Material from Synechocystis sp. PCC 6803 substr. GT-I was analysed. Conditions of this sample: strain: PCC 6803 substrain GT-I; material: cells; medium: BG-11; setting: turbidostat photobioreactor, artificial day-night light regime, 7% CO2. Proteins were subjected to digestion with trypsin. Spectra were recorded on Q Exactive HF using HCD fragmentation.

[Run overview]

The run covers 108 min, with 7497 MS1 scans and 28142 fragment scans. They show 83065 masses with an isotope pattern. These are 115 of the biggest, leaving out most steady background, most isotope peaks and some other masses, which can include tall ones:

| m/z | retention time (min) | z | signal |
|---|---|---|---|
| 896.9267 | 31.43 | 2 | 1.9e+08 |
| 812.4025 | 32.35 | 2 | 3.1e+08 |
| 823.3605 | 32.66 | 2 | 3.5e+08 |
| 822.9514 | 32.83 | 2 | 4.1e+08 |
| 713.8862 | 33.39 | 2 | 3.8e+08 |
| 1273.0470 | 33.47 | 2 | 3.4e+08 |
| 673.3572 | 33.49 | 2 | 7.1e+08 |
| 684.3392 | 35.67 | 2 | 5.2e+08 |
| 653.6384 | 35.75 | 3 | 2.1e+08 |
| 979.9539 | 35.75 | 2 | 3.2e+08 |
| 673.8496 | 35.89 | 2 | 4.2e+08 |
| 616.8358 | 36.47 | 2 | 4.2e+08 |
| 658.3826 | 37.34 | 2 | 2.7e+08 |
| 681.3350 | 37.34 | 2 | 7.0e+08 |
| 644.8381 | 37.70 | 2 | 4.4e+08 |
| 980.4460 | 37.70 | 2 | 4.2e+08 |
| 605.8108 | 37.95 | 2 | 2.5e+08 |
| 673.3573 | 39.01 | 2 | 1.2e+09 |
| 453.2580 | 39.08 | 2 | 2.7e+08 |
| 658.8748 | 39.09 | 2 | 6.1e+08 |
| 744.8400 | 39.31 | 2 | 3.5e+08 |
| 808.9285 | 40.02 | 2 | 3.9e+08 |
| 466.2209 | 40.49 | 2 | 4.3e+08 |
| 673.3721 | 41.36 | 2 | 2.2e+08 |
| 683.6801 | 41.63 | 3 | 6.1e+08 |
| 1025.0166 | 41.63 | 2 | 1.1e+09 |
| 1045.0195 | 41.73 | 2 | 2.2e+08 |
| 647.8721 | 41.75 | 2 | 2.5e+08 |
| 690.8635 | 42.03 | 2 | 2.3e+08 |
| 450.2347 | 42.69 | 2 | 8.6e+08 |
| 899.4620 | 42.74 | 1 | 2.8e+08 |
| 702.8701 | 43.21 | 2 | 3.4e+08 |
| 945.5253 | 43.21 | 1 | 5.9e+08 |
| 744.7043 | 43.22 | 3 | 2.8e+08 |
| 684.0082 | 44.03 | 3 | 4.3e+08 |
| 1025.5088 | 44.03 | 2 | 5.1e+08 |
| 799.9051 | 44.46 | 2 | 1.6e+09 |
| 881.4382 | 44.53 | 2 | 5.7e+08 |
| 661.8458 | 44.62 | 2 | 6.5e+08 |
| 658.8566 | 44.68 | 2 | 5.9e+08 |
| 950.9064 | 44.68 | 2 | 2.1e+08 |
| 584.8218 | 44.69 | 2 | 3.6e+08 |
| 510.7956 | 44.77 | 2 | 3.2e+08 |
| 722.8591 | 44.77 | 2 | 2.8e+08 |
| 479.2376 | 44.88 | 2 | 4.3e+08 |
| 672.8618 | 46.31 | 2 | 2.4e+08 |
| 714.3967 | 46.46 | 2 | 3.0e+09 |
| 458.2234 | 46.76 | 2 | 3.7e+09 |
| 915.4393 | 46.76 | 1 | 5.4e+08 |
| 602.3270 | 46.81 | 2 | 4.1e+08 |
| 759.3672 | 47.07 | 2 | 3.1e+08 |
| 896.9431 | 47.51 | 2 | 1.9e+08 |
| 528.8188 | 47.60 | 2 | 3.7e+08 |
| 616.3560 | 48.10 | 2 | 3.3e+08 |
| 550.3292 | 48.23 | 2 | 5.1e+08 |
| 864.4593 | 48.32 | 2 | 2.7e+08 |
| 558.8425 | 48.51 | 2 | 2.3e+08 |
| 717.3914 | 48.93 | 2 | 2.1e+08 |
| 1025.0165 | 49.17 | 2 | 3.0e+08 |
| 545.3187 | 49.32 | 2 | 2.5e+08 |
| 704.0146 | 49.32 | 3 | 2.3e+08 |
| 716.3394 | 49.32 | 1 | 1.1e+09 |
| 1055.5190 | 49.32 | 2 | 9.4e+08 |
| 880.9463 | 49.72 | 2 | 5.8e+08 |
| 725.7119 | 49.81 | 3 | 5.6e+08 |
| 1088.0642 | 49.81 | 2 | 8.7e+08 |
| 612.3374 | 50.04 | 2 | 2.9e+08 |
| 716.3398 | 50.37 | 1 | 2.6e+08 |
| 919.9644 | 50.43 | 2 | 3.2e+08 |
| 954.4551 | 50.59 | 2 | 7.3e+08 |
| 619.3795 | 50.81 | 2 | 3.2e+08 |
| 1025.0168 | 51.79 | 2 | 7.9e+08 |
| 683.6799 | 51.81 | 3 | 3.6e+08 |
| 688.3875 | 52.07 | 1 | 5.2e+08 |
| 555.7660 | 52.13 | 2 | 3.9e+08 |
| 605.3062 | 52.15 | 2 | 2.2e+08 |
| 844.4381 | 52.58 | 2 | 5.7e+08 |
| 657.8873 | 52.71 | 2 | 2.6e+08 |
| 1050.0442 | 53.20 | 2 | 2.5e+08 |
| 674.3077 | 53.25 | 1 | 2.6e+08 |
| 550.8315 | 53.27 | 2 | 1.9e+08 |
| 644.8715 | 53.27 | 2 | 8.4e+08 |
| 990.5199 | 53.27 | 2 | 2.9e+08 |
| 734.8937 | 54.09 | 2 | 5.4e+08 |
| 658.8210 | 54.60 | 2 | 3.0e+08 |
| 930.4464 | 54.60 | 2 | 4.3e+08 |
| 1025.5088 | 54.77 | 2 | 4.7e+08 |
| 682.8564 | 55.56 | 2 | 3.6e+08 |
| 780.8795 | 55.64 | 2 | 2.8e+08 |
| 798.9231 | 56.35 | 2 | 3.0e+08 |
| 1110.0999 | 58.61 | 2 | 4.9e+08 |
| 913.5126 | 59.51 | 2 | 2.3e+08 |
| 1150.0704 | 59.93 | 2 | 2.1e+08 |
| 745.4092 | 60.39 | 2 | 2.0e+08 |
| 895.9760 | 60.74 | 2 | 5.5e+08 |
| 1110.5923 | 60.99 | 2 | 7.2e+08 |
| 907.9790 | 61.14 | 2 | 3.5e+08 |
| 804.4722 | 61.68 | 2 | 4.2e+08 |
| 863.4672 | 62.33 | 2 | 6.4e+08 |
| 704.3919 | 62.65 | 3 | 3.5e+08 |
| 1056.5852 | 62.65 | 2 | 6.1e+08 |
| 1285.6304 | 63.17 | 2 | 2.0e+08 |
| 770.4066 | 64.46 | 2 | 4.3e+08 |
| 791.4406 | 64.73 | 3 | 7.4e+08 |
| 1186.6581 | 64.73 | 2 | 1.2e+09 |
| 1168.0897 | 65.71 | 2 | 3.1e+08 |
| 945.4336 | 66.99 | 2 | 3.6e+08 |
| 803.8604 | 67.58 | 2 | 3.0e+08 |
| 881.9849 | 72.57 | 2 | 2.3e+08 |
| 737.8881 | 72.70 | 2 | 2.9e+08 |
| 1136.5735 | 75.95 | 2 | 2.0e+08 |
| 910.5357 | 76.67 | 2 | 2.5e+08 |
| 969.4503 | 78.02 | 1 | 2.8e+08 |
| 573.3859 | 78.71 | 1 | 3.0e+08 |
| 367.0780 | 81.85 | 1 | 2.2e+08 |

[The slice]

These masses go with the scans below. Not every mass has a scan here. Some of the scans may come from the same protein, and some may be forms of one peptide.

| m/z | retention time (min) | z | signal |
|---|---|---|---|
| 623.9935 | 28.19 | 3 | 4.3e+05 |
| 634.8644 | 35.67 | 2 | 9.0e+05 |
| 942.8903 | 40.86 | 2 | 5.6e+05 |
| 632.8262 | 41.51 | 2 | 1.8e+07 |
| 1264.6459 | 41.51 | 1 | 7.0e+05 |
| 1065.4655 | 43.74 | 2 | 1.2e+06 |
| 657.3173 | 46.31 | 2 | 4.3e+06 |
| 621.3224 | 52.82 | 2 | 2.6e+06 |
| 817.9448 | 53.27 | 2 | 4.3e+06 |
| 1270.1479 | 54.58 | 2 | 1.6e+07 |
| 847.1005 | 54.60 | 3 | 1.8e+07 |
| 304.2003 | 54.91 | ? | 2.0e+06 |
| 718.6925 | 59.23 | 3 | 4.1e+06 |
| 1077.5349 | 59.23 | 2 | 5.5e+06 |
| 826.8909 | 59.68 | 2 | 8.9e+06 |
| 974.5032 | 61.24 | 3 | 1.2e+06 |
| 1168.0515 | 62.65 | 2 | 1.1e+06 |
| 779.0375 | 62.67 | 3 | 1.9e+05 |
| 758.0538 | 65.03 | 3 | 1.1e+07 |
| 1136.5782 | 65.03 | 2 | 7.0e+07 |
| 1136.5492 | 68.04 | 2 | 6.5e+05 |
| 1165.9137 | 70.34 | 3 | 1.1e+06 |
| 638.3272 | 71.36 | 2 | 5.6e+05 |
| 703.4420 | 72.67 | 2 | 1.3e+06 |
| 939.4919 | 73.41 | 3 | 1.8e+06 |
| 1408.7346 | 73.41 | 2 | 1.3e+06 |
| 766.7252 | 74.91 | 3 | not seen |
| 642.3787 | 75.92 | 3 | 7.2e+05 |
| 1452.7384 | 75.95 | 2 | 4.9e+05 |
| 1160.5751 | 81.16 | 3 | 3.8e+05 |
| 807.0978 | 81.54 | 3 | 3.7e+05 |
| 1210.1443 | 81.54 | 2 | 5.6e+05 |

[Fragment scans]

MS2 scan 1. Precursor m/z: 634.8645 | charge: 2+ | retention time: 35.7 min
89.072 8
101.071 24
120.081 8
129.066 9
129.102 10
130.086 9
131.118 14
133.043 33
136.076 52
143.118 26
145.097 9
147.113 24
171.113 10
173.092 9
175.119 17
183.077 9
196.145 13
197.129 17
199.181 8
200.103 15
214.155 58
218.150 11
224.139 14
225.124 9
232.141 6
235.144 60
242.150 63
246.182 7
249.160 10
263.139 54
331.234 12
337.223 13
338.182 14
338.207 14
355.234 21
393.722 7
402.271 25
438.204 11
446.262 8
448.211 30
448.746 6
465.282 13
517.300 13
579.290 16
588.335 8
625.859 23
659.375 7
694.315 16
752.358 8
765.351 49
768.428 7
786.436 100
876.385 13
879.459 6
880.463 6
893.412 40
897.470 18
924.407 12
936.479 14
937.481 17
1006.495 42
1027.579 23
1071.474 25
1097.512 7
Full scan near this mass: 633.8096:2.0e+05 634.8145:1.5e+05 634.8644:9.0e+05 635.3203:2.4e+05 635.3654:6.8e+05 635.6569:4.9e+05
Annotation:
ion	m/z
y1 +K	147.113
y2 +A	218.150
y3 +L	331.234
y4 +A	402.271
y5 +N[Deamidated]	517.300
y6 +A	588.335
y8 +PT	786.436
y8(2+)	393.722
y10 +LQ	1027.579
b2 +QI	242.150
b3 +L	355.234
y1-18	129.102
y1-17	130.086
y8-18	768.428
y9-17	897.470
y9-18(2+)	448.746
b2-18	224.139
b2-17	225.124
b3-18	337.223
b3-17	338.207
b4-18	465.282
a1	101.071
a2	214.155
prec-18(2+)	625.859
TA-28 internal	145.097
TA internal	173.092
Proposed sequence: QILQPTAN[Deamidated]ALAK
Confidence in the match: high
From: Phosphoribosylamine--glycine ligase (purD, P74232)

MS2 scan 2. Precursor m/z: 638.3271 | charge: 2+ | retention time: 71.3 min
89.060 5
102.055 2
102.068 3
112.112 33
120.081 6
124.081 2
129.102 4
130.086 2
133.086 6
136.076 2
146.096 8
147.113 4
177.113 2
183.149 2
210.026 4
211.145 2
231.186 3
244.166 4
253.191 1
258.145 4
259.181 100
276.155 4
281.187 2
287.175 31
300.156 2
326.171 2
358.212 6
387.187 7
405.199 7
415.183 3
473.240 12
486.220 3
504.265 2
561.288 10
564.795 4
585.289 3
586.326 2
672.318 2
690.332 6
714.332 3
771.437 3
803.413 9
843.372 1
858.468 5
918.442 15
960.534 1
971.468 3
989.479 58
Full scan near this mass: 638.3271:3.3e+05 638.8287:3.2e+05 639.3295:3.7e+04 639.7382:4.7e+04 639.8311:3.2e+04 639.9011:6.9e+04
Annotation:
ion	m/z
y1 +K	147.113
y2 +E	276.155
y3 +E	405.199
y4 +V	504.265
y5 +G	561.288
y6 +E	690.332
y7 +L	803.413
y8 +D	918.442
y9 +A	989.479
b2 +[Delta:H(2)C(2)]-FL	287.175
b3 +A	358.212
b4 +D	473.240
b5 +L	586.326
y1-18	129.102
y1-17	130.086
y2-18	258.145
y3-18	387.187
y6-18	672.318
y9-18	971.468
a1	146.096
a2	259.181
LAD internal	300.156
DLEG internal	415.183
imm. E	102.055
imm. F	120.081
Proposed sequence: [Delta:H(2)C(2)]-FLADLEGVEEK
Confidence in the match: medium
From: Diaminopimelate epimerase (dapF, P74667), if the peptide is right

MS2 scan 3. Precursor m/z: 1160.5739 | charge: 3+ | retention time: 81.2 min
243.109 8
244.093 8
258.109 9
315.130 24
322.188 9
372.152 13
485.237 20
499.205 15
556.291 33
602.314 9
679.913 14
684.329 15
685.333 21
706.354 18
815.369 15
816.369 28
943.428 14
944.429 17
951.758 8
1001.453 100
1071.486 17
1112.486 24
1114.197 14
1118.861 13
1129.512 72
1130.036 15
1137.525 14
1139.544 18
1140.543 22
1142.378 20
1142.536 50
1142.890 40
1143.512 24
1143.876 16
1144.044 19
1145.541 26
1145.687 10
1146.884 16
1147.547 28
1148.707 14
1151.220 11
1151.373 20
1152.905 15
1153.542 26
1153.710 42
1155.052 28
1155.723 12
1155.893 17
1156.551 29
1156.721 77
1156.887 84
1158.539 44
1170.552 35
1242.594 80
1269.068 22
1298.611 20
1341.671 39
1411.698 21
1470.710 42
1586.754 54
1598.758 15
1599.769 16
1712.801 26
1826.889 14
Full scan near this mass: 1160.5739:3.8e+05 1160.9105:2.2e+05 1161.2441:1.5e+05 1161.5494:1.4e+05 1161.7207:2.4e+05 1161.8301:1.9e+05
Annotation:
ion	m/z
y2 +FR	322.188
y4 +SF	556.291
y5 +E	685.333
y6 +M	816.369
y7 +Q	944.429
y8 +G	1001.453
y9 +Q	1129.512
y10 +I	1242.594
y11 +V	1341.671
y12 +E	1470.710
y13 +Q	1598.758
y14 +N	1712.801
b2 +N[Deamidated]Q	244.093
b3 +A	315.130
b6 +LQQ	684.329
b7 +M	815.369
b8 +Q	943.428
b9 +Q	1071.486
b10 +V	1170.552
b11 +Q	1298.611
b12 +L	1411.698
y9-17	1112.486
b10-17	1153.542
NQ internal	243.109
QE internal	258.109
NQE internal	372.152
ELNQ internal	485.237
y13 13C	1599.769
Proposed sequence: N[Deamidated]QALQQMQQVQLLELNQEVIQGQMESFFR with an M+1 precursor
Confidence in the match: fairly high
From: Slr1600 protein (slr1600, P72985)

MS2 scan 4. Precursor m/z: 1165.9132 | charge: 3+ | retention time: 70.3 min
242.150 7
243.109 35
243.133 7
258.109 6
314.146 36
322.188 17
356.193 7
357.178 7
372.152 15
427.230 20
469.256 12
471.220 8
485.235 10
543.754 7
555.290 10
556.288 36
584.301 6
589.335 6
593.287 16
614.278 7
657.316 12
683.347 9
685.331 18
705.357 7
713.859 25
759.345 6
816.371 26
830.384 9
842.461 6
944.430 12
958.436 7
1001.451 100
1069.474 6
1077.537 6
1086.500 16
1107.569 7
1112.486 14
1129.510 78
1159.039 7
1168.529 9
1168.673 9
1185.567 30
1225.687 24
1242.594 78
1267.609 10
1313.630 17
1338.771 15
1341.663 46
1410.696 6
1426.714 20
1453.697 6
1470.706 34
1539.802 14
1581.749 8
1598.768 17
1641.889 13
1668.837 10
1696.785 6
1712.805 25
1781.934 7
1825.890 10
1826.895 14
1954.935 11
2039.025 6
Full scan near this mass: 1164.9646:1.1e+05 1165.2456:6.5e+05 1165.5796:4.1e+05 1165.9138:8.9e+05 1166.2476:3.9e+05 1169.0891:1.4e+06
Annotation:
ion	m/z
y2 +FR	322.188
y3 +F	469.256
y4 +S	556.288
y5 +E	685.331
y6 +M	816.371
y7 +Q	944.430
y8 +G	1001.451
y9 +Q	1129.510
y10 +I	1242.594
y11 +V	1341.663
y12 +E	1470.706
y13 +Q	1598.768
y14 +N	1712.805
y15 +L	1825.890
y16 +E	1954.935
b2 +NQ	243.109
b3 +A	314.146
b4 +L	427.230
b5 +Q	555.290
b6 +Q	683.347
b7 +M[Oxidation]	830.384
b8 +Q	958.436
b9 +Q	1086.500
b10 +V	1185.567
b11 +Q	1313.630
b12 +L	1426.714
b13 +L	1539.802
b14 +E	1668.837
b15 +L	1781.934
y9-17	1112.486
y13-17	1581.749
b9-17	1069.474
LQ internal	242.150
LE internal	243.133
QE internal	258.109
QQV internal	356.193
ELN internal	357.178
NQE internal	372.152
NQEV internal	471.220
ELNQ internal	485.235
y15 13C	1826.895
Proposed sequence: NQALQQM[Oxidation]QQVQLLELNQEVIQGQMESFFR with an M+2 precursor
Confidence in the match: high
From: Slr1600 protein (slr1600, P72985)

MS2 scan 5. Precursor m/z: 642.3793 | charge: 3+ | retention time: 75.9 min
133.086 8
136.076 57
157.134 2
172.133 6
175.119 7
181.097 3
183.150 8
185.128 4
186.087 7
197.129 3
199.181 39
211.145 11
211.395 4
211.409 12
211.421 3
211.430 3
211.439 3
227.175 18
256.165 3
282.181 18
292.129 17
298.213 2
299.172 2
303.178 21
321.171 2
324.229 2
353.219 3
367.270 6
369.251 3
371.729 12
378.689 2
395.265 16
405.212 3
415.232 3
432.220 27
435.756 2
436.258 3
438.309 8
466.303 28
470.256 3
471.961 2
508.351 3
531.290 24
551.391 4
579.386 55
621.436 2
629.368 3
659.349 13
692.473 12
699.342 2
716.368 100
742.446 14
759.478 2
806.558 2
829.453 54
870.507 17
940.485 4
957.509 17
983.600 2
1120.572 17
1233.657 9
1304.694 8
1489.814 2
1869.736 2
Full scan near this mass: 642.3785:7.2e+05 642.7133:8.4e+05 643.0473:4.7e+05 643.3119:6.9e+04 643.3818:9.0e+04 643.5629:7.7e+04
Annotation:
ion	m/z
y1 +R	175.119
y3 +GA	303.178
y4 +E	432.220
y5 +V	531.290
y6 +Q	659.349
y7 +G	716.368
y8 +L	829.453
y8(2+)	415.232
y9 +Q	957.509
y10 +Y	1120.572
y11 +L	1233.657
y12 +A	1304.694
b2 +LL	227.175
b3 +P	324.229
b5 +LA	508.351
b6 +L	621.436
b7 +A	692.473
y6-18(2+)	321.171
y7-17	699.342
y9-17	940.485
y9-18(2+)	470.256
a2	199.181
LA-28 internal	157.134
LP-28 internal	183.150
LA internal	185.128
GQ internal	186.087
LP internal	211.145
ALA internal	256.165
PLA internal	282.181
YQ internal	292.129
LAL internal	298.213
QLG internal	299.172
LALA internal	369.251
LPLA internal	395.265
LYQ internal	405.212
PLALA internal	466.303
PLALAL internal	579.386
imm. Y	136.076
Proposed sequence: LLPLALALYQLGQVEGAR
Confidence in the match: high
From: Slr0038 protein (slr0038, Q55457)

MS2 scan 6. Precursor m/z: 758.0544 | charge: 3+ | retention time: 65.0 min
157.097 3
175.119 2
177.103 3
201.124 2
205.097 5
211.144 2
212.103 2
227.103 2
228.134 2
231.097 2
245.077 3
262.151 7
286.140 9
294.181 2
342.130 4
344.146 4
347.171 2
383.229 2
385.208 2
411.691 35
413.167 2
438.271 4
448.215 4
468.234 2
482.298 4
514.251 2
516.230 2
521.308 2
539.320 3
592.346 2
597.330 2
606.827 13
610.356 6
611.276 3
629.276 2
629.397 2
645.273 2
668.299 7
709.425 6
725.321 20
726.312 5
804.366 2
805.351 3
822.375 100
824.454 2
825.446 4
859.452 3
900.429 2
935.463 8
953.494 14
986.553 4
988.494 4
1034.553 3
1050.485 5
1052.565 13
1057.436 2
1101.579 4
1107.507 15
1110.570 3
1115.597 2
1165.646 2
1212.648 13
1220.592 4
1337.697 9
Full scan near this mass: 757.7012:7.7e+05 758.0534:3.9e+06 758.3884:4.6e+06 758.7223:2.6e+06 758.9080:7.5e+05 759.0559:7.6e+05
Annotation:
ion	m/z
y1 +R	175.119
y2 +S	262.151
y4 +GE	448.215
y5 +Y	611.276
y6 +G	668.299
y7 +G	725.321
y8 +P	822.375
y8(2+)	411.691
y9 +L	935.463
y9(2+)	468.234
y10 +D	1050.485
y11 +G	1107.507
y12 +L	1220.592
b2 +VG	157.097
b3 +A	228.134
b5 +PL	438.271
b6 +T	539.320
b7 +A	610.356
b8 +V	709.425
b9 +D	824.454
b10 +E	953.494
b11 +V	1052.565
b12 +L	1165.646
b14 +GD	1337.697
y8-18	804.366
y8-17	805.351
b6-18	521.308
b7-18	592.346
b11-18	1034.553
PL internal	211.144
PGG internal	212.103
DE internal	245.077
AVD internal	286.140
VDE internal	344.146
APLT internal	383.229
VLGD internal	385.208
PLTAV internal	482.298
Proposed sequence: VGAPLTAVDEVLGDLPGGYGESR
Confidence in the match: high
From: Sll0185 protein (sll0185, Q55770)

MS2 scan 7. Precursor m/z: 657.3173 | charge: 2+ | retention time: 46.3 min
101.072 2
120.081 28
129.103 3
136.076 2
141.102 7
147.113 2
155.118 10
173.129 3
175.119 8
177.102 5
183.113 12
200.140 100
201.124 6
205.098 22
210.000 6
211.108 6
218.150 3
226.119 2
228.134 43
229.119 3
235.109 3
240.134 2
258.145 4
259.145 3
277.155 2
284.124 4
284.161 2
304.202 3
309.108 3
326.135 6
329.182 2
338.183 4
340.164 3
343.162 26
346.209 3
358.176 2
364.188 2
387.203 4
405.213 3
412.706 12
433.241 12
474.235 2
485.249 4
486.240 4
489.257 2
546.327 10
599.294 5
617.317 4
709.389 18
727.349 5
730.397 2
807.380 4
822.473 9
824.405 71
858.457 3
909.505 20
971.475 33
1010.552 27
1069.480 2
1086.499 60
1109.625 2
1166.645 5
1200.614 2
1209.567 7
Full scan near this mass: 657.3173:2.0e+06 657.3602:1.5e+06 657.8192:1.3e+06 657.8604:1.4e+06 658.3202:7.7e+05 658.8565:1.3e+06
Annotation:
ion	m/z
y1 +R	175.119
y2 +Y	338.183
y3 +F	485.249
y4 +N	599.294
y5 +Q	727.349
y6 +P	824.405
y6(2+)	412.706
y7 +F	971.475
y7(2+)	486.240
y8 +D	1086.499
b2 +NI	228.134
b3 +D	343.162
y6-17	807.380
y8-17	1069.480
b2-17	211.108
b3-17	326.135
a2	200.140
ID-28 internal	201.124
PQ internal	226.119
ID internal	229.119
PQN internal	340.164
imm. Q	101.072
imm. F	120.081
imm. Y	136.076
Proposed sequence: NIDFPQNFYR
Confidence in the match: high
From: Slr0038 protein (slr0038, Q55457)
Probable second peptide in the scan: FGVTSLYLSQAK (2+, m/z 657.36): y1 147.113, b2 205.098, y2 218.150, y3 346.209, b4 405.213, y4 433.241, y5 546.327, y6 709.389, y7 822.473, y8 909.505, y9 1010.552, y10 1109.625, y11 1166.645

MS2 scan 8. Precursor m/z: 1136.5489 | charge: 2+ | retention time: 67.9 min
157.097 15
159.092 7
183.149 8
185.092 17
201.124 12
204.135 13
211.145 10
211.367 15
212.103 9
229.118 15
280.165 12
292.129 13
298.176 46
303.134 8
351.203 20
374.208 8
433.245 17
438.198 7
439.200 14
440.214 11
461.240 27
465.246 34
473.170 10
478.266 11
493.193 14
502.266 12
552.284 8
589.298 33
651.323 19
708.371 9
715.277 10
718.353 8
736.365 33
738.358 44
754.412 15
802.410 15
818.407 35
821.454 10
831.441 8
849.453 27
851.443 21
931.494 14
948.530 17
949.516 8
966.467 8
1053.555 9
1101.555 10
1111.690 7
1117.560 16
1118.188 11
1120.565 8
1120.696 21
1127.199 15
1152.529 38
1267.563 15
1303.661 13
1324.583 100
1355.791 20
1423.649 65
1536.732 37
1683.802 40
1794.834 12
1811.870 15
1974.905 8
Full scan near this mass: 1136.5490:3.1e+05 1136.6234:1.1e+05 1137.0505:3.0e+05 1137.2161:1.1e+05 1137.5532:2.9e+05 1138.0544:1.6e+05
Annotation:
ion	m/z
y2 +GK	204.135
y3 +F	351.203
y4 +N	465.246
y5 +W	651.323
y6 +S	738.358
y7 +I	851.443
y8 +D	966.467
y10 +GE	1152.529
y11 +D	1267.563
y12 +G	1324.583
y13 +V	1423.649
y14 +L	1536.732
y15 +F	1683.802
y16 +Q	1811.870
y17 +Y	1974.905
b2 +SP	185.092
b3 +L	298.176
b4 +Y	461.240
b5 +Q	589.298
b6 +F	736.365
b7 +L	849.453
b10 +VGD	1120.565
y16-17	1794.834
b3-18	280.165
b6-18	718.353
b7-18	831.441
b8-17	931.494
a2	157.097
a4	433.245
a6	708.371
a7	821.454
PL-28 internal	183.149
IS internal	201.124
PL internal	211.145
DI internal	229.118
YQ internal	292.129
PLY internal	374.208
YQF internal	439.200
PLYQ internal	502.266
LYQF internal	552.284
imm. W	159.092
Proposed sequence: SPLYQFLVGDGEDISWNFGK
Confidence in the match: high
From: Hydroperoxy fatty acid reductase Gpx2 (gpx2, P73824)

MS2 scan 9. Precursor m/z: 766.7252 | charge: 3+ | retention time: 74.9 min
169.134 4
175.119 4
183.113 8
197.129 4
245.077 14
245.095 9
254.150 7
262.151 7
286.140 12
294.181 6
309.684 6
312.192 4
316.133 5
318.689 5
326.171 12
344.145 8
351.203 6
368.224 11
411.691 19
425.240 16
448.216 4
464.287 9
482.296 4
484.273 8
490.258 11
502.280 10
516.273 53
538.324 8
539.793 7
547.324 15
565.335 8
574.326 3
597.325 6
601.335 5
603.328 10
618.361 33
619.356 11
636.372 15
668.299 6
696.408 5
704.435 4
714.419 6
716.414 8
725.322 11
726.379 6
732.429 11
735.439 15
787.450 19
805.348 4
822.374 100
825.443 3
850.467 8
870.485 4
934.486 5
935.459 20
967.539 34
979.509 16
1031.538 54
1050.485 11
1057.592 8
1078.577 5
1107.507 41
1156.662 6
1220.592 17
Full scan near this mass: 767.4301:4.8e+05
Against scan 6, the neutral mass is about 26.01 Da heavier. Recurring here: scan 6's y6, y7, y8, y8(2+), y9, y10, y11 and y12. Shifted by that mass: that scan's b2 to 183.113, b3 to 254.150, b5 to 464.287, b6 to 565.335, b7 to 636.372.
Annotation:
ion	m/z
y1 +R	175.119
y2 +S	262.151
y4 +GE	448.216
y6 +GY	668.299
y7 +G	725.322
y8 +P	822.374
y8(2+)	411.691
y9 +L	935.459
y10 +D	1050.485
y11 +G	1107.507
y12 +L	1220.592
b2 +[Delta:H(2)C(2)]-VG	183.113
b3 +A	254.150
b4 +P	351.203
b5 +L	464.287
b6 +T	565.335
b7 +A	636.372
b8 +V	735.439
b9 +D	850.467
b10 +E	979.509
b11 +V	1078.577
y8-17	805.348
b6-18	547.324
b7-18	618.361
DE internal	245.077
AVD internal	286.140
PLT-18 internal	294.181
PLT internal	312.192
DLP internal	326.171
VDE internal	344.145
PLTAV internal	482.296
PLTAVD internal	597.325
Proposed sequence: [Delta:H(2)C(2)]-VGAPLTAVDEVLGDLPGGYGESR
Confidence in the match: medium
From: Sll0185 protein (sll0185, Q55770), if the peptide is right

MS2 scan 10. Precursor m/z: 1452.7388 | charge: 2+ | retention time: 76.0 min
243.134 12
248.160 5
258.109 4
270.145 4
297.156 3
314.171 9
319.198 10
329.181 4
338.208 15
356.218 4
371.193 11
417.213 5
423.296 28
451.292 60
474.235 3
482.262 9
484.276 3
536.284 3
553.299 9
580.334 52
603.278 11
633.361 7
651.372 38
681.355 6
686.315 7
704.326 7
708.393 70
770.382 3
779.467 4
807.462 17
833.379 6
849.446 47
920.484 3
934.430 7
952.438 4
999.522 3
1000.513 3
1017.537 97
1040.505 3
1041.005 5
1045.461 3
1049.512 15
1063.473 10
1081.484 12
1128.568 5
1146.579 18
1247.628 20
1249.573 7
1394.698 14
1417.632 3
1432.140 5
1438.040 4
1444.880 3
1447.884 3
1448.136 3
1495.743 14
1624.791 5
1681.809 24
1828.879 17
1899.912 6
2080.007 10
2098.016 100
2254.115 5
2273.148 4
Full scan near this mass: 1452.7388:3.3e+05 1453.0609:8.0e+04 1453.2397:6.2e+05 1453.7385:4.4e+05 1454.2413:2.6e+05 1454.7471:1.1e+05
Annotation:
ion	m/z
y2 +TK	248.160
y3 +A	319.198
y4 +Y	482.262
y5 +A	553.299
y6 +Q	681.355
y8 +PA	849.446
y9 +A	920.484
y10 +P	1017.537
y11 +E	1146.579
y12 +T	1247.628
y13 +F	1394.698
y14 +T	1495.743
y15 +E	1624.791
y16 +G	1681.809
y17 +F	1828.879
y18 +A	1899.912
y20 +PT	2098.016
y20(2+)	1049.512
y22 +GV	2254.115
b3 +[Gln->pyro-Glu]-QLL	338.208
b4 +I	451.292
b5 +E	580.334
b6 +A	651.372
b7 +G	708.393
b8 +V	807.462
y10-18	999.522
y10-17	1000.513
y11-18	1128.568
y20-18	2080.007
y20-18(2+)	1040.505
y20-17(2+)	1041.005
b6-18	633.361
a4	423.296
a8	779.467
IE internal	243.134
EAG internal	258.109
PTA internal	270.145
PAQ internal	297.156
IEA internal	314.171
LIE internal	356.218
IEAG internal	371.193
PTAF internal	417.213
PTAFG internal	474.235
PAPAQA internal	536.284
PTAFGE internal	603.278
Proposed sequence: [Gln->pyro-Glu]-QLLIEAGVPTAFGETFTEPAPAQAYATK
Confidence in the match: high
From: Phosphoribosylamine--glycine ligase (purD, P74232)

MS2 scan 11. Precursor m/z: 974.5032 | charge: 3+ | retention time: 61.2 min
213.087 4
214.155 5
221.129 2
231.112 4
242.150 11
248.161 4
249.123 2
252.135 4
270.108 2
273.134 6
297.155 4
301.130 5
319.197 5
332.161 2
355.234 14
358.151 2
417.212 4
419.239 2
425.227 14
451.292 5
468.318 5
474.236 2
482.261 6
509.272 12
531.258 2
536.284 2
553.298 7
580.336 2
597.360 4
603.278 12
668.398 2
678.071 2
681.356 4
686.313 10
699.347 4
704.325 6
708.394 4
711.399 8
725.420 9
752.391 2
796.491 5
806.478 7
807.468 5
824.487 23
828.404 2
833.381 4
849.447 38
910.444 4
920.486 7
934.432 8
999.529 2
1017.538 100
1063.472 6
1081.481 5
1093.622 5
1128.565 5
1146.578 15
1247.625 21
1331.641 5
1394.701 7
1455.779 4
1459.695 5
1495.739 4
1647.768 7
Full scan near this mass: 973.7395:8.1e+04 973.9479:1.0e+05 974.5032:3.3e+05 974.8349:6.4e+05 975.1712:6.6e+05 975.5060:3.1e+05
Relative to scan 10, the neutral mass is about 17.02 Da heavier. Shared peaks include that scan's y6, y8, y9, y10, y11, y12, y13 and y14. Shifted by that mass: that scan's b3 to 355.234, b4 to 468.318, b5 to 597.360, b6 to 668.398, b7 to 725.420.
Annotation:
ion	m/z
y2 +TK	248.161
y3 +A	319.197
y4 +Y	482.261
y5 +A	553.298
y6 +Q	681.356
y7 +A	752.391
y8 +P	849.447
y8(2+)	425.227
y9 +A	920.486
y10 +P	1017.538
y10(2+)	509.272
y11 +E	1146.578
y12 +T	1247.625
y13 +F	1394.701
y14 +T	1495.739
b2 +QL	242.150
b3 +L	355.234
b4 +I	468.318
b5 +E	597.360
b6 +A	668.398
b7 +G	725.420
b8 +V	824.487
b11 +PTA	1093.622
y10-18	999.529
y11-18	1128.565
b4-17	451.292
b5-17	580.336
b7-17	708.394
b8-18	806.478
b8-17	807.468
a2	214.155
a8	796.491
TF-28 internal	221.129
TF-18 internal	231.112
TF internal	249.123
PAQ internal	297.155
PTAF internal	417.212
PTAFG internal	474.236
PAQAY internal	531.258
PAPAQA internal	536.284
PTAFGE internal	603.278
Proposed sequence: QLLIEAGVPTAFGETFTEPAPAQAYATK
Confidence in the match: high
From: Phosphoribosylamine--glycine ligase (purD, P74232)

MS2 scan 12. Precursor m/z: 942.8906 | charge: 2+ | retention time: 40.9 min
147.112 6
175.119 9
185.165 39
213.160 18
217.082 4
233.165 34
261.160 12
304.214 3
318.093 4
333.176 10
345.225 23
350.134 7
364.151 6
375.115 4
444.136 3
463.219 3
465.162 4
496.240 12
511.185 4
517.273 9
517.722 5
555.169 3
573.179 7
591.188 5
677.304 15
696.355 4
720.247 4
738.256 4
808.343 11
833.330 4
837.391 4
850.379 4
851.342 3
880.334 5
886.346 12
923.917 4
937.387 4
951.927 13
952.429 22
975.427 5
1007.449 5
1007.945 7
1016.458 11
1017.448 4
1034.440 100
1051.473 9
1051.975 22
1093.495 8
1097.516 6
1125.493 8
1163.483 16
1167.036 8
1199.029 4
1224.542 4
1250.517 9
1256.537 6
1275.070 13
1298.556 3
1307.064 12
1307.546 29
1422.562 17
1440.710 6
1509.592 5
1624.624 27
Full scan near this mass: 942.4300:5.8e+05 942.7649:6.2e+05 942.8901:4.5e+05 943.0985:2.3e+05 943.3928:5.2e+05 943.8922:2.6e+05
Annotation:
ion	m/z
y1 +R	175.119
y3 +GI	345.225
y5 +GN[Deamidated]	517.273
y6 +C[Carbamidomethyl]	677.304
y7 +M	808.343
y8 +E	937.387
y9 +P	1034.440
y9(2+)	517.722
y10 +E	1163.483
y11 +S	1250.517
y12 +G	1307.546
y13 +D	1422.562
y14 +S	1509.592
y15 +N[Deamidated]	1624.624
y16(2+) +F	886.346
b2 +IF	261.160
b4 +N[Deamidated]S	463.219
b8	851.342
b8-18	833.330
a2	233.165
SE internal	217.082
N[Deamidated]SD internal	318.093
FN[Deamidated]S internal	350.134
N[Deamidated]SDG internal	375.115
FN[Deamidated]SD internal	465.162
Proposed sequence: IFN[Deamidated]SDGSEPEMC[Carbamidomethyl]GN[Deamidated]GIR
Confidence in the match: high
From: Diaminopimelate epimerase (dapF, P74667)

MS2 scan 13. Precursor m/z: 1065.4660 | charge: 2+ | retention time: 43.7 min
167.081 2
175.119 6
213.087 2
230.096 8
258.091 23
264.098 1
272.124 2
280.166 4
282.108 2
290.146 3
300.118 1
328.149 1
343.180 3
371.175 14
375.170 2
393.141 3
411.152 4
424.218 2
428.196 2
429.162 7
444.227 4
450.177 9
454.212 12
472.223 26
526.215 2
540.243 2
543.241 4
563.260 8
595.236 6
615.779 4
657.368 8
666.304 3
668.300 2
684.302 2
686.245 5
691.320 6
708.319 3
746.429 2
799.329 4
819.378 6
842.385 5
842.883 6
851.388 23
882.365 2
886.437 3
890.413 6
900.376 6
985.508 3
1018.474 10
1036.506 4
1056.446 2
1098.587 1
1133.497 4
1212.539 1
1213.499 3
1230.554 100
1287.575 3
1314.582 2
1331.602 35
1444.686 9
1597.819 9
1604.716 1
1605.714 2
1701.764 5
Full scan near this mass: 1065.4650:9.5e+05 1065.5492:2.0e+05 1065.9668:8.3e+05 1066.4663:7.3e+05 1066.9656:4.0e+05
Annotation:
ion	m/z
y1 +R	175.119
y2 +D	290.146
y3 +C[Carbamidomethyl]	450.177
y4 +L	563.260
y5 +Q	691.320
y6 +Q	819.378
y7 +A	890.413
y8 +Q	1018.474
y9 +D	1133.497
y10 +P	1230.554
y10(2+)	615.779
y11 +T	1331.602
y11(2+)	666.304
y12 +L	1444.686
y13 +C[Carbamidomethyl]	1604.716
y14 +P	1701.764
y14(2+)	851.388
b3 +[Gln->pyro-Glu]-QST	300.118
b4 +E	429.162
b5 +P	526.215
b6 +C[Carbamidomethyl]	686.245
b7 +L	799.329
b8 +T	900.376
y10-18	1212.539
y11-17	1314.582
y14-18(2+)	842.385
y14-17(2+)	842.883
b3-18	282.108
b4-18	411.152
b8-18	882.365
a3	272.124
PD internal	213.087
PC[Carbamidomethyl]-28 internal	230.096
PC[Carbamidomethyl] internal	258.091
TEP internal	328.149
PC[Carbamidomethyl]L internal	371.175
C[Carbamidomethyl]LT internal	375.170
PC[Carbamidomethyl]LT internal	472.223
PDQAQ internal	540.243
PDQAQQ internal	668.300
PC[Carbamidomethyl]LTPD internal	684.302
y13 13C	1605.714
Proposed sequence: [Gln->pyro-Glu]-QSTEPC[Carbamidomethyl]LTPDQAQQLC[Carbamidomethyl]DR
Confidence in the match: high
From: Diaminopimelate epimerase (dapF, P74667)

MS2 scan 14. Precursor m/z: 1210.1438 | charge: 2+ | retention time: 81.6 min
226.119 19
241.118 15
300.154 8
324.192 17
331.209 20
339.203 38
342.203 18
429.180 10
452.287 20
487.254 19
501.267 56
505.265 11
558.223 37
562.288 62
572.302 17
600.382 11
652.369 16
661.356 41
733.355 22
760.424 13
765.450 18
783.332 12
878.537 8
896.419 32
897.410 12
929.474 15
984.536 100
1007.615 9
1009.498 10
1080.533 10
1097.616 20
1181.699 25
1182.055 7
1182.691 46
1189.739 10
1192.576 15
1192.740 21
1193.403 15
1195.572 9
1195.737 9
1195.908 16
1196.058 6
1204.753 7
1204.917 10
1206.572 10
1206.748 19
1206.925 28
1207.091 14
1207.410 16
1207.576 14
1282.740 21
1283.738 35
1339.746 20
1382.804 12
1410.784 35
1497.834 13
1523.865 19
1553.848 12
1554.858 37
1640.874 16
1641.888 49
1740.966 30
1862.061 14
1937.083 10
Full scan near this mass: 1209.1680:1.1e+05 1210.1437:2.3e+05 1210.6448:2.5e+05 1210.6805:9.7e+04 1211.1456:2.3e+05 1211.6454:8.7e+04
Annotation:
ion	m/z
y5	501.267
y6 +A	572.302
y10	984.536
y11 +I	1097.616
y13 +EL	1339.746
y14 +A	1410.784
y15 +L	1523.865
y18 +PQL	1862.061
b2 +[Delta:H(2)C(2)]-VD	241.118
b4 +MG	429.180
b5 +E	558.223
b7 +PQ	783.332
b8 +L	896.419
b9 +L	1009.498
b10 +A	1080.533
PAG internal	226.119
PTT internal	300.154
PQL internal	339.203
PQLL internal	452.287
PQLLAE internal	652.369
Proposed sequence: [Delta:H(2)C(2)]-VDMGEPQLLAELIPTTLAPAGEK
Confidence in the match: fairly high
From: Diaminopimelate epimerase (dapF, P74667)

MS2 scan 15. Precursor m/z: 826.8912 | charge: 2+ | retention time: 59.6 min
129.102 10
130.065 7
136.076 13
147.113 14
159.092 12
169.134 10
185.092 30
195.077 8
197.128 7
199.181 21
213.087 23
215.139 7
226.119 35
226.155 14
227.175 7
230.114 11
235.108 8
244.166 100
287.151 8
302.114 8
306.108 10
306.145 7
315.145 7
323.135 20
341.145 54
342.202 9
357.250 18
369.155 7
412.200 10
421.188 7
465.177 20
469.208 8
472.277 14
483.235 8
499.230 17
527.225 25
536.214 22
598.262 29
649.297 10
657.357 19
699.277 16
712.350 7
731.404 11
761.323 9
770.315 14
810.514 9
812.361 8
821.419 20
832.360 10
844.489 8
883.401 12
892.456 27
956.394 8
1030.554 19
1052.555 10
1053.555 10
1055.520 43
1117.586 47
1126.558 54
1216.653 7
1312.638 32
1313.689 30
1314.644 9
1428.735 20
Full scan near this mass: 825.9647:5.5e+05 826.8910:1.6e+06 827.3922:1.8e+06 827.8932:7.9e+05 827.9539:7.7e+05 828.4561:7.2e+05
Annotation:
ion	m/z
y1 +K	147.113
y2 +P	244.166
y3 +I	357.250
y4 +D	472.277
y6 +YW	821.419
y7 +A	892.456
y8 +Y	1055.520
y9 +A	1126.558
y10 +W	1312.638
b2 +DP	213.087
b3 +Q	341.145
b4 +W	527.225
b5 +A	598.262
b6 +Y	761.323
b7 +A	832.360
y1-18	129.102
y2-18	226.155
b2-18	195.077
b3-18	323.135
a2	185.092
a4	499.230
PQ internal	226.119
AY internal	235.108
QW-28 internal	287.151
WD internal	302.114
AYA internal	306.145
QW internal	315.145
PQW internal	412.200
WAY internal	421.188
YWD internal	465.177
AYAY internal	469.208
PQWA internal	483.235
AYWD internal	536.214
imm. Y	136.076
imm. W	159.092
Proposed sequence: DPQWAYAYWDIPK
Confidence in the match: high
From: Sll0185 protein (sll0185, Q55770)

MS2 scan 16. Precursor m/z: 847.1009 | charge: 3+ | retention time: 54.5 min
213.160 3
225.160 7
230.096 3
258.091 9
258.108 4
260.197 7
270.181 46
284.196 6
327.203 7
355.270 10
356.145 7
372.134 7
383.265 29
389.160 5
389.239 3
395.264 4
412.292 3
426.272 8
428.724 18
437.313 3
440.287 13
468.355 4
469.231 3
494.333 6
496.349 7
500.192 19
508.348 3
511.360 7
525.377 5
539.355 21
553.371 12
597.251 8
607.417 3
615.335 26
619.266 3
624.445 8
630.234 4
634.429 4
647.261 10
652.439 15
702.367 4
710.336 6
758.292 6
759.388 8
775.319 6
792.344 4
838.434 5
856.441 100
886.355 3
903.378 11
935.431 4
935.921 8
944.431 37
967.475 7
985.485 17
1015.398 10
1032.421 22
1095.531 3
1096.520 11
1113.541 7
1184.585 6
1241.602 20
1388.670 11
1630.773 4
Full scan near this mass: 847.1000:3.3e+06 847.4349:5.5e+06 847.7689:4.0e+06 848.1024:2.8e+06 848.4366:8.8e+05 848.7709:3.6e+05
Annotation:
ion	m/z
y2 +IK	260.197
y3 +E	389.239
y5 +PE	615.335
y6 +S	702.367
y7 +G	759.388
y8 +P	856.441
y8(2+)	428.724
y9 +E	985.485
y10 +Q	1113.541
y11 +A	1184.585
y12 +G	1241.602
y13 +F	1388.670
y15 +NQ	1630.773
y17(2+) +PC[Carbamidomethyl]	944.431
b3 +GLV	270.181
b4 +I	383.265
b5 +I	496.349
b6 +G	553.371
b7 +V	652.439
y8-18	838.434
y9-18	967.475
y10-18	1095.531
y10-17	1096.520
y17-18(2+)	935.431
y17-17(2+)	935.921
b7-18	634.429
a4	355.270
a5	468.355
a6	525.377
a7	624.445
LV internal	213.160
PC[Carbamidomethyl]-28 internal	230.096
PC[Carbamidomethyl] internal	258.091
QE internal	258.108
IIG internal	284.196
PEE internal	356.145
PC[Carbamidomethyl]N internal	372.134
PEEI internal	469.231
PC[Carbamidomethyl]NQ internal	500.192
PGSPEE internal	597.251
PC[Carbamidomethyl]NQF internal	647.261
Proposed sequence: GLVIIGVPC[Carbamidomethyl]NQFGAQEPGSPEEIK
Confidence in the match: high
From: Hydroperoxy fatty acid reductase Gpx2 (gpx2, P73824)

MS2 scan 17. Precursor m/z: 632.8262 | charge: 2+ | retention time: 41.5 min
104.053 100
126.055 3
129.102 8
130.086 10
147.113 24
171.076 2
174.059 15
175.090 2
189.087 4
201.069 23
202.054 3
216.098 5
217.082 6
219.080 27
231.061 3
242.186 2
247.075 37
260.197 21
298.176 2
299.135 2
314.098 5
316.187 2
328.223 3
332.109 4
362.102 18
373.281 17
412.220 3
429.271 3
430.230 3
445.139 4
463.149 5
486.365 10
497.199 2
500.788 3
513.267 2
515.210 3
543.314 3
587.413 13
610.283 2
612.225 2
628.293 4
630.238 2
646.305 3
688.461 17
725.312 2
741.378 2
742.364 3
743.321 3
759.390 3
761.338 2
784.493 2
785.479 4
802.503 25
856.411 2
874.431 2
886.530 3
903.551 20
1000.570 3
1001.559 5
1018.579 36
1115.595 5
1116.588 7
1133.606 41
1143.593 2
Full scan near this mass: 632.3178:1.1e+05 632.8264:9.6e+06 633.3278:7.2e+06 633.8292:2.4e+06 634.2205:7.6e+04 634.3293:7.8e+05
Annotation:
ion	m/z
y1 +K	147.113
y2 +L	260.197
y3 +L	373.281
y4 +L	486.365
y5 +T	587.413
y6 +T	688.461
y7 +N	802.503
y8 +T	903.551
y9 +D	1018.579
y10 +D	1133.606
b2 +MD	247.075
b3 +D	362.102
b4 +T	463.149
y1-18	129.102
y1-17	130.086
y2-18	242.186
y7-18	784.493
y7-17	785.479
y8-17	886.530
y9-18	1000.570
y9-17	1001.559
y9-18(2+)	500.788
y10-18	1115.595
y10-17	1116.588
b4-18	445.139
a2	219.080
DT-28 internal	189.087
TN internal	216.098
DT internal	217.082
DD internal	231.061
TTL-18 internal	298.176
DDT-18 internal	314.098
TTL internal	316.187
TLL internal	328.223
DDT internal	332.109
TTLL internal	429.271
NTTL internal	430.230
imm. M	104.053
Proposed sequence: MDDTNTTLLLK
Confidence in the match: high
From: Slr1600 protein (slr1600, P72985)

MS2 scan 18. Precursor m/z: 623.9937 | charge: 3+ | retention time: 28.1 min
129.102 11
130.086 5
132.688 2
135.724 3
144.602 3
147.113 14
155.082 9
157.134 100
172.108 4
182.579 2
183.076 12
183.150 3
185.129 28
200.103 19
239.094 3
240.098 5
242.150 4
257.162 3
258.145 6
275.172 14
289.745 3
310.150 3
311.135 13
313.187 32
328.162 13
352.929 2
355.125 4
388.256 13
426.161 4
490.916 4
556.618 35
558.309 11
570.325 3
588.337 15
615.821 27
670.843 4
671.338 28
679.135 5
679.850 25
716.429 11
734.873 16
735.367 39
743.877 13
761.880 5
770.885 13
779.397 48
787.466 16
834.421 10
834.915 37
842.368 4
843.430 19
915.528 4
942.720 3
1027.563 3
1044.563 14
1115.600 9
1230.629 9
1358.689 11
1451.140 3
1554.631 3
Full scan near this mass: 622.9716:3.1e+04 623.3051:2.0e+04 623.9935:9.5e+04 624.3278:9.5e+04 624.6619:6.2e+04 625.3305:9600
Annotation:
ion	m/z
y1 +K	147.113
y2 +Q	275.172
y3 +L	388.256
y5 +AE	588.337
y6 +K	716.429
y7 +A	787.466
y8 +Q	915.528
y9 +E	1044.563
y10 +A	1115.600
y10(2+)	558.309
y11 +D	1230.629
y11(2+)	615.821
y12 +Q	1358.689
y12(2+)	679.850
y13(2+) +Q	743.877
y14(2+) +A	779.397
y15(2+) +Q	843.430
b2 +AI	185.129
b3 +Q	313.187
y1-18	129.102
y1-17	130.086
y2-18	257.162
y2-17	258.145
y5-18	570.325
y12-18(2+)	670.843
y12-17(2+)	671.338
y13-18(2+)	734.873
y13-17(2+)	735.367
y14-17(2+)	770.885
y15-18(2+)	834.421
y15-17(2+)	834.915
a2	157.134
QA-28 internal	172.108
QA internal	200.103
IQ internal	242.150
QAQ internal	328.162
Proposed sequence: AIQAQQDAEQAKAELQK
Confidence in the match: high
From: Slr1612 protein (slr1612, P72890)

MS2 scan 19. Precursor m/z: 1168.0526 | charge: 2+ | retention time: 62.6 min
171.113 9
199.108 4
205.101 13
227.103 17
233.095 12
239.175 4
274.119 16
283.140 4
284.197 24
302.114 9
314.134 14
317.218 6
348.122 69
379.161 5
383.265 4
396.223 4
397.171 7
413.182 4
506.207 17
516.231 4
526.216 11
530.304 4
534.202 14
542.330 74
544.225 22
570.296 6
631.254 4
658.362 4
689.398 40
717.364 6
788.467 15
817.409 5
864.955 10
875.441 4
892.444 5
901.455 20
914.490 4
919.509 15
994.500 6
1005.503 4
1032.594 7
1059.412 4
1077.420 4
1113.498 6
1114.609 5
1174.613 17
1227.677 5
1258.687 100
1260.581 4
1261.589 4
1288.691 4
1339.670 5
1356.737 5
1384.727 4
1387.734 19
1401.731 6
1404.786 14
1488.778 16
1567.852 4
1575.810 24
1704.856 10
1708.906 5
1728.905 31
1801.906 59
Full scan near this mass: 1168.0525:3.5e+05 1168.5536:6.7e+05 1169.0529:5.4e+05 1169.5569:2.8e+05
Annotation:
ion	m/z
y3 +GIK	317.218
y5 +PQ	542.330
y6 +F	689.398
y7 +V	788.467
y8 +M	919.509
y9 +L	1032.594
y11 +PE	1258.687
y12 +E	1387.734
y13 +T	1488.778
y14 +S	1575.810
y15 +E	1704.856
y16 +P	1801.906
y16(2+)	901.455
y17(2+) +W	994.500
b2 +TM	233.095
b3 +D	348.122
b4 +W	534.202
b5 +P	631.254
b9	1077.420
y16-18(2+)	892.444
b9-18	1059.412
a2	205.101
a4	506.207
GI internal	171.113
PE-28 internal	199.108
PE internal	227.103
DW-28 internal	274.119
PQG internal	283.140
DW internal	302.114
PES internal	314.134
PQGI internal	396.223
WPE internal	413.182
PESTE internal	544.225
PELMV internal	570.296
PELMVF internal	717.364
Proposed sequence: TMDWPESTEPELMVFPQGIK
Confidence in the match: high
From: Slr1772 protein (slr1772, P72765)

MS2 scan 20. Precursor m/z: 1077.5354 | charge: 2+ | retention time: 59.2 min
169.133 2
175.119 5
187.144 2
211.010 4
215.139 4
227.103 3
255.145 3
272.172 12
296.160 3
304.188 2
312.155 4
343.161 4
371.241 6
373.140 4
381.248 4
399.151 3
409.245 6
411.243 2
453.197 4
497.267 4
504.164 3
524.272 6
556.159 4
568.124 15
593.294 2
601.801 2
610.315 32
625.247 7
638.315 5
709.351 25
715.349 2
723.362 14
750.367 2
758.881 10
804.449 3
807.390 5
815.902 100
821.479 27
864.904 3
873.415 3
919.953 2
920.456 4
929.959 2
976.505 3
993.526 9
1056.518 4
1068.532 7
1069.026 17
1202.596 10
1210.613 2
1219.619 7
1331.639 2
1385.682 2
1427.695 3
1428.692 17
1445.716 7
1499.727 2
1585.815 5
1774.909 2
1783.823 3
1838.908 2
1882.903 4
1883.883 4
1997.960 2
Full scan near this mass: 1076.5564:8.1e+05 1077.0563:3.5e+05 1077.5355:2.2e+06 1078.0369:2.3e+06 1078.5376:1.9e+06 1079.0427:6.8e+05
Annotation:
ion	m/z
y1 +R	175.119
y2 +P	272.172
y3 +V	371.241
y6 +FFR	821.479
y8 +GD	993.526
y10 +PE	1219.619
y10(2+)	610.315
y12 +PE	1445.716
y12(2+)	723.362
y13(2+) +A	758.881
y14(2+) +N	815.902
y15(2+) +D	873.415
y16(2+) +L	929.959
b3 +[Gln->pyro-Glu]-QAL	296.160
b4 +L	409.245
b5 +D	524.272
b6 +N	638.315
b7 +A	709.351
b16	1783.823
b17 +V	1882.903
y2-17	255.145
y6-17	804.449
y8-17	976.505
y10-17	1202.596
y10-17(2+)	601.801
y11-17	1331.639
y12-18	1427.695
y12-17	1428.692
y13-17	1499.727
y13-17(2+)	750.367
y14-17(2+)	807.390
y15-17(2+)	864.904
a4	381.248
prec-18(2+)	1068.532
prec-17(2+)	1069.026
PE internal	227.103
LDN internal	343.161
PEGD internal	399.151
PEPE internal	453.197
PEPEGD internal	625.247
Proposed sequence: [Gln->pyro-Glu]-QALLDNAPEPEGDFFRVPR
Confidence in the match: high
From: Glutamyl-tRNA(Gln) amidotransferase subunit C (gatC, Q55450)

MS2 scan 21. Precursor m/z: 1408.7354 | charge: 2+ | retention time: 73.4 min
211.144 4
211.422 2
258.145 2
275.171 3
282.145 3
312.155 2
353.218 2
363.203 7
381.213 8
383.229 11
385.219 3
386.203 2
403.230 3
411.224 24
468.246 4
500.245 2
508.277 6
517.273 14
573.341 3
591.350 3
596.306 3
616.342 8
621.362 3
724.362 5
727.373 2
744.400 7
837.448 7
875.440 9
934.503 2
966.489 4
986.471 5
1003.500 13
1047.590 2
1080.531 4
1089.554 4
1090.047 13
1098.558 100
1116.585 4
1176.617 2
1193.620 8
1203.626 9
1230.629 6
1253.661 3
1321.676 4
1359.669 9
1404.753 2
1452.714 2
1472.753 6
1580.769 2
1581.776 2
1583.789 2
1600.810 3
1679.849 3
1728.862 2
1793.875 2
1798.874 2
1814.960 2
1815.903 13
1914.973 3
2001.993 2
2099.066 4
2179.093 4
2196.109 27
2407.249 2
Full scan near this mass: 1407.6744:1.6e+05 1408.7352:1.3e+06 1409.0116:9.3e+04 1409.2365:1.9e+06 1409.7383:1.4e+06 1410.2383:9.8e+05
Annotation:
ion	m/z
y2 +QK	275.171
y3 +Q	403.230
y4 +N	517.273
y5 +V	616.342
y6 +Q	744.400
y7 +M	875.440
y8 +Q	1003.500
y9 +I	1116.585
y10 +N	1230.629
y11 +E	1359.669
y12 +I	1472.753
y13 +Q	1600.810
y14 +Q	1728.862
y15 +S	1815.903
y16 +V	1914.973
y17 +S	2001.993
y18 +P	2099.066
y19 +P	2196.109
y19(2+)	1098.558
y21(2+) +PL	1203.626
b3 +[Gln->pyro-Glu]-QSL	312.155
b4 +V	411.224
b5 +P	508.277
b6 +L	621.362
y2-17	258.145
y3-18	385.219
y3-17	386.203
y4-17	500.245
y6-17	727.373
y8-17	986.471
y13-17	1583.789
y15-17	1798.874
y19-17	2179.093
y19-18(2+)	1089.554
y19-17(2+)	1090.047
a4	383.229
PL internal	211.144
PPS internal	282.145
PPSV internal	381.213
PPSVS internal	468.246
PLPPSV internal	591.350
PPSVSQ internal	596.306
Proposed sequence: [Gln->pyro-Glu]-QSLVPLPPSVSQQIENIQMQVNQQK
Confidence in the match: high
From: Slr1600 protein (slr1600, P72985)

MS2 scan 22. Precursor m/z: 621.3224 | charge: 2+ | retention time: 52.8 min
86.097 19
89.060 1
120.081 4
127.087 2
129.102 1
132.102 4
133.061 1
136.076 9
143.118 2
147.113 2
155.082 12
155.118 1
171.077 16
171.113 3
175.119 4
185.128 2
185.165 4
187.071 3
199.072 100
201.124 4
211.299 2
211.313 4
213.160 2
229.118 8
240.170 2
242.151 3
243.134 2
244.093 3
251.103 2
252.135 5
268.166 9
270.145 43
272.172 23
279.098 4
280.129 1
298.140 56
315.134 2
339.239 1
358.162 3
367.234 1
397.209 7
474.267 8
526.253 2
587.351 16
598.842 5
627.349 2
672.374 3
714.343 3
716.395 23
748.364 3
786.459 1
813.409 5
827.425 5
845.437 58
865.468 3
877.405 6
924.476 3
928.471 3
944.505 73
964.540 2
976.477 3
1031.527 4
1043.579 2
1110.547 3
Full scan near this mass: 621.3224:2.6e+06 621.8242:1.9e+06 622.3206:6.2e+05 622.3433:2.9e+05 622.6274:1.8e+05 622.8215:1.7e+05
Annotation:
ion	m/z
y1 +L	132.102
y4 +RGE	474.267
y5 +I	587.351
y6 +E	716.395
y7 +E	845.437
y8 +V	944.505
y9 +V	1043.579
b2 +[Delta:H(2)C(2)]-DG	199.072
b3 +V	298.140
b4 +V	397.209
b5 +E	526.253
b8 +EIR	924.476
b10 +GE	1110.547
y2-18	243.134
y7-18	827.425
b3-18	280.129
a2	171.077
a3	270.145
GE internal	187.071
VE-28 internal	201.124
VE internal	229.118
VEE internal	358.162
imm. L/I	86.097
Proposed sequence: [Delta:H(2)C(2)]-DGVVEEIRGEL
Confidence in the match: fairly high
From: Slr1600 protein (slr1600, P72985)

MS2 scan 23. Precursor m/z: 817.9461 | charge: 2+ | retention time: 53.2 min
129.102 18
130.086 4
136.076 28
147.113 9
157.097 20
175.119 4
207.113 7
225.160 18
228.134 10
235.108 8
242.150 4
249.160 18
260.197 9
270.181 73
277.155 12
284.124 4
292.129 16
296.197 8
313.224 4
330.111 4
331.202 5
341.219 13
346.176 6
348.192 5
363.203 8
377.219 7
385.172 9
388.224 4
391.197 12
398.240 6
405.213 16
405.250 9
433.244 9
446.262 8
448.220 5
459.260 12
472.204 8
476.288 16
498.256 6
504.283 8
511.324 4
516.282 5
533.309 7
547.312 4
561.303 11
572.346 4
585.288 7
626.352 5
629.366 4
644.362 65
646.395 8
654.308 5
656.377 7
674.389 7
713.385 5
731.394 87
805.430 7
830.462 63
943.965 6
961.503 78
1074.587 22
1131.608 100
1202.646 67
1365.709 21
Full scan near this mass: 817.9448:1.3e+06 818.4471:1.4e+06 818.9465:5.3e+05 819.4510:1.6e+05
Annotation:
ion	m/z
y1 +K	147.113
y2 +I	260.197
y4 +GE	446.262
y5 +T	547.312
y6 +P	644.362
y7 +S	731.394
y8 +V	830.462
y9 +M	961.503
y10 +L	1074.587
y11 +G	1131.608
y12 +A	1202.646
y13 +Y	1365.709
b2 +GV	157.097
b3 +L	270.181
b4 +Y	433.244
b5 +A	504.283
b6 +G	561.303
b7 +L	674.389
b8 +M	805.430
y1-17	130.086
y6-18	626.352
y7-18	713.385
b7-18	656.377
a2	129.102
a4	405.250
a5	476.288
a6	533.309
a7	646.395
YA-28 internal	207.113
YA internal	235.108
AGL internal	242.150
LY-28 internal	249.160
LY internal	277.155
YAG internal	292.129
LYA internal	348.192
PTGE internal	385.172
LYAG internal	405.213
PTGEI internal	498.256
imm. Y	136.076
Proposed sequence: GVLYAGLMVSPTGEIK
Confidence in the match: high
From: Phosphoribosylamine--glycine ligase (purD, P74232)

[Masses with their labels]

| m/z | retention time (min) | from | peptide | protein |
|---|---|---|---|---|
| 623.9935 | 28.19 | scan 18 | AIQAQQDAEQAKAELQK | Slr1612 protein (P72890) |
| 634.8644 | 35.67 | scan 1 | QILQPTAN[Deamidated]ALAK | purD |
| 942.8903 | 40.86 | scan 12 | IFN[Deamidated]SDGSEPEMC[Carbamidomethyl]GN[Deamidated]GIR | dapF |
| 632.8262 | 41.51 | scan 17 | MDDTNTTLLLK | Slr1600 protein (P72985) |
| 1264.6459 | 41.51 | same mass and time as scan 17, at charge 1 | MDDTNTTLLLK | Slr1600 protein (P72985) |
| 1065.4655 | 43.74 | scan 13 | [Gln->pyro-Glu]-QSTEPC[Carbamidomethyl]LTPDQAQQLC[Carbamidomethyl]DR | dapF |
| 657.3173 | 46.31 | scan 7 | NIDFPQNFYR | Slr0038 protein (Q55457) |
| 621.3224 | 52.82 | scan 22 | [Delta:H(2)C(2)]-DGVVEEIRGEL | Slr1600 protein (P72985) |
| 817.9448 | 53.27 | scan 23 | GVLYAGLMVSPTGEIK | purD |
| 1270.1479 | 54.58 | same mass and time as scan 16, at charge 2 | GLVIIGVPC[Carbamidomethyl]NQFGAQEPGSPEEIK | gpx2 |
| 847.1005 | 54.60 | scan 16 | GLVIIGVPC[Carbamidomethyl]NQFGAQEPGSPEEIK | gpx2 |
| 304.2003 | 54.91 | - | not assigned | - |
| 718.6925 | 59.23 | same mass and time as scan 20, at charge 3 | [Gln->pyro-Glu]-QALLDNAPEPEGDFFRVPR | gatC |
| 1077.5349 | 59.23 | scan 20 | [Gln->pyro-Glu]-QALLDNAPEPEGDFFRVPR | gatC |
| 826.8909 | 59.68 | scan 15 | DPQWAYAYWDIPK | Sll0185 protein (Q55770) |
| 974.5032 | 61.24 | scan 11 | QLLIEAGVPTAFGETFTEPAPAQAYATK | purD |
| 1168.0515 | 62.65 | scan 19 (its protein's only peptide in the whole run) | TMDWPESTEPELMVFPQGIK | Slr1772 protein (P72765) (rests on one peptide) |
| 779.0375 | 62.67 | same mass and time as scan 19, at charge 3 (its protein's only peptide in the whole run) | TMDWPESTEPELMVFPQGIK | Slr1772 protein (P72765) (rests on one peptide) |
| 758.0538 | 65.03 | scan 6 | VGAPLTAVDEVLGDLPGGYGESR | Sll0185 protein (Q55770) |
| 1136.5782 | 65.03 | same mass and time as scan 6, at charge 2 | VGAPLTAVDEVLGDLPGGYGESR | Sll0185 protein (Q55770) |
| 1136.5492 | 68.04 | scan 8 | SPLYQFLVGDGEDISWNFGK | gpx2 |
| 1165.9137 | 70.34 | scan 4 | NQALQQM[Oxidation]QQVQLLELNQEVIQGQMESFFR with an M+2 precursor | Slr1600 protein (P72985) |
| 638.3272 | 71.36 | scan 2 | [Delta:H(2)C(2)]-FLADLEGVEEK (uncertain) | dapF, if the peptide is right |
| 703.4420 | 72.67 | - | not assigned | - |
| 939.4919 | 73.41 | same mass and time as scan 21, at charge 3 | [Gln->pyro-Glu]-QSLVPLPPSVSQQIENIQMQVNQQK | Slr1600 protein (P72985) |
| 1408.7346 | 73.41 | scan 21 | [Gln->pyro-Glu]-QSLVPLPPSVSQQIENIQMQVNQQK | Slr1600 protein (P72985) |
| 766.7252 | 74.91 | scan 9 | [Delta:H(2)C(2)]-VGAPLTAVDEVLGDLPGGYGESR (uncertain) | Sll0185 protein (Q55770), if the peptide is right |
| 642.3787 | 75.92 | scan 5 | LLPLALALYQLGQVEGAR | Slr0038 protein (Q55457) |
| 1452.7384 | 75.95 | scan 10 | [Gln->pyro-Glu]-QLLIEAGVPTAFGETFTEPAPAQAYATK | purD |
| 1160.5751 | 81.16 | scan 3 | N[Deamidated]QALQQMQQVQLLELNQEVIQGQMESFFR with an M+1 precursor | Slr1600 protein (P72985) |
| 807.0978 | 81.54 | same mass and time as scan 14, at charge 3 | [Delta:H(2)C(2)]-VDMGEPQLLAELIPTTLAPAGEK | dapF |
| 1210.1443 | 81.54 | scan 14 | [Delta:H(2)C(2)]-VDMGEPQLLAELIPTTLAPAGEK | dapF |

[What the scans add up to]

- Scans 1, 10, 11 and 23: 3 peptides of Phosphoribosylamine--glycine ligase (purD, P74232). These scans cover residues 110-137, 245-256 and 263-278 of its 419 residues.
- Scans 3, 4, 17, 21 and 22: 4 peptides of Slr1600 protein (slr1600, P72985). These scans cover residues 1-11, 60-84, 92-120 and 139-149 of its 149 residues.
- Scans 5 and 7: 2 peptides of Slr0038 protein (slr0038, Q55457). These scans cover residues 32-49 and 112-121 of its 132 residues.
- Scans 6 and 15: 2 peptides of Sll0185 protein (sll0185, Q55770). These scans cover residues 80-102 and 109-121 of its 419 residues. Scan 9 may belong here too.
- Scans 8 and 16: 2 peptides of Hydroperoxy fatty acid reductase Gpx2 (gpx2, P73824). These scans cover residues 54-77 and 102-121 of its 154 residues.
- Scans 12, 13 and 14: 3 peptides of Diaminopimelate epimerase (dapF, P74667). These scans cover residues 22-39, 64-80 and 118-140 of its 279 residues. Scan 2 may belong here too.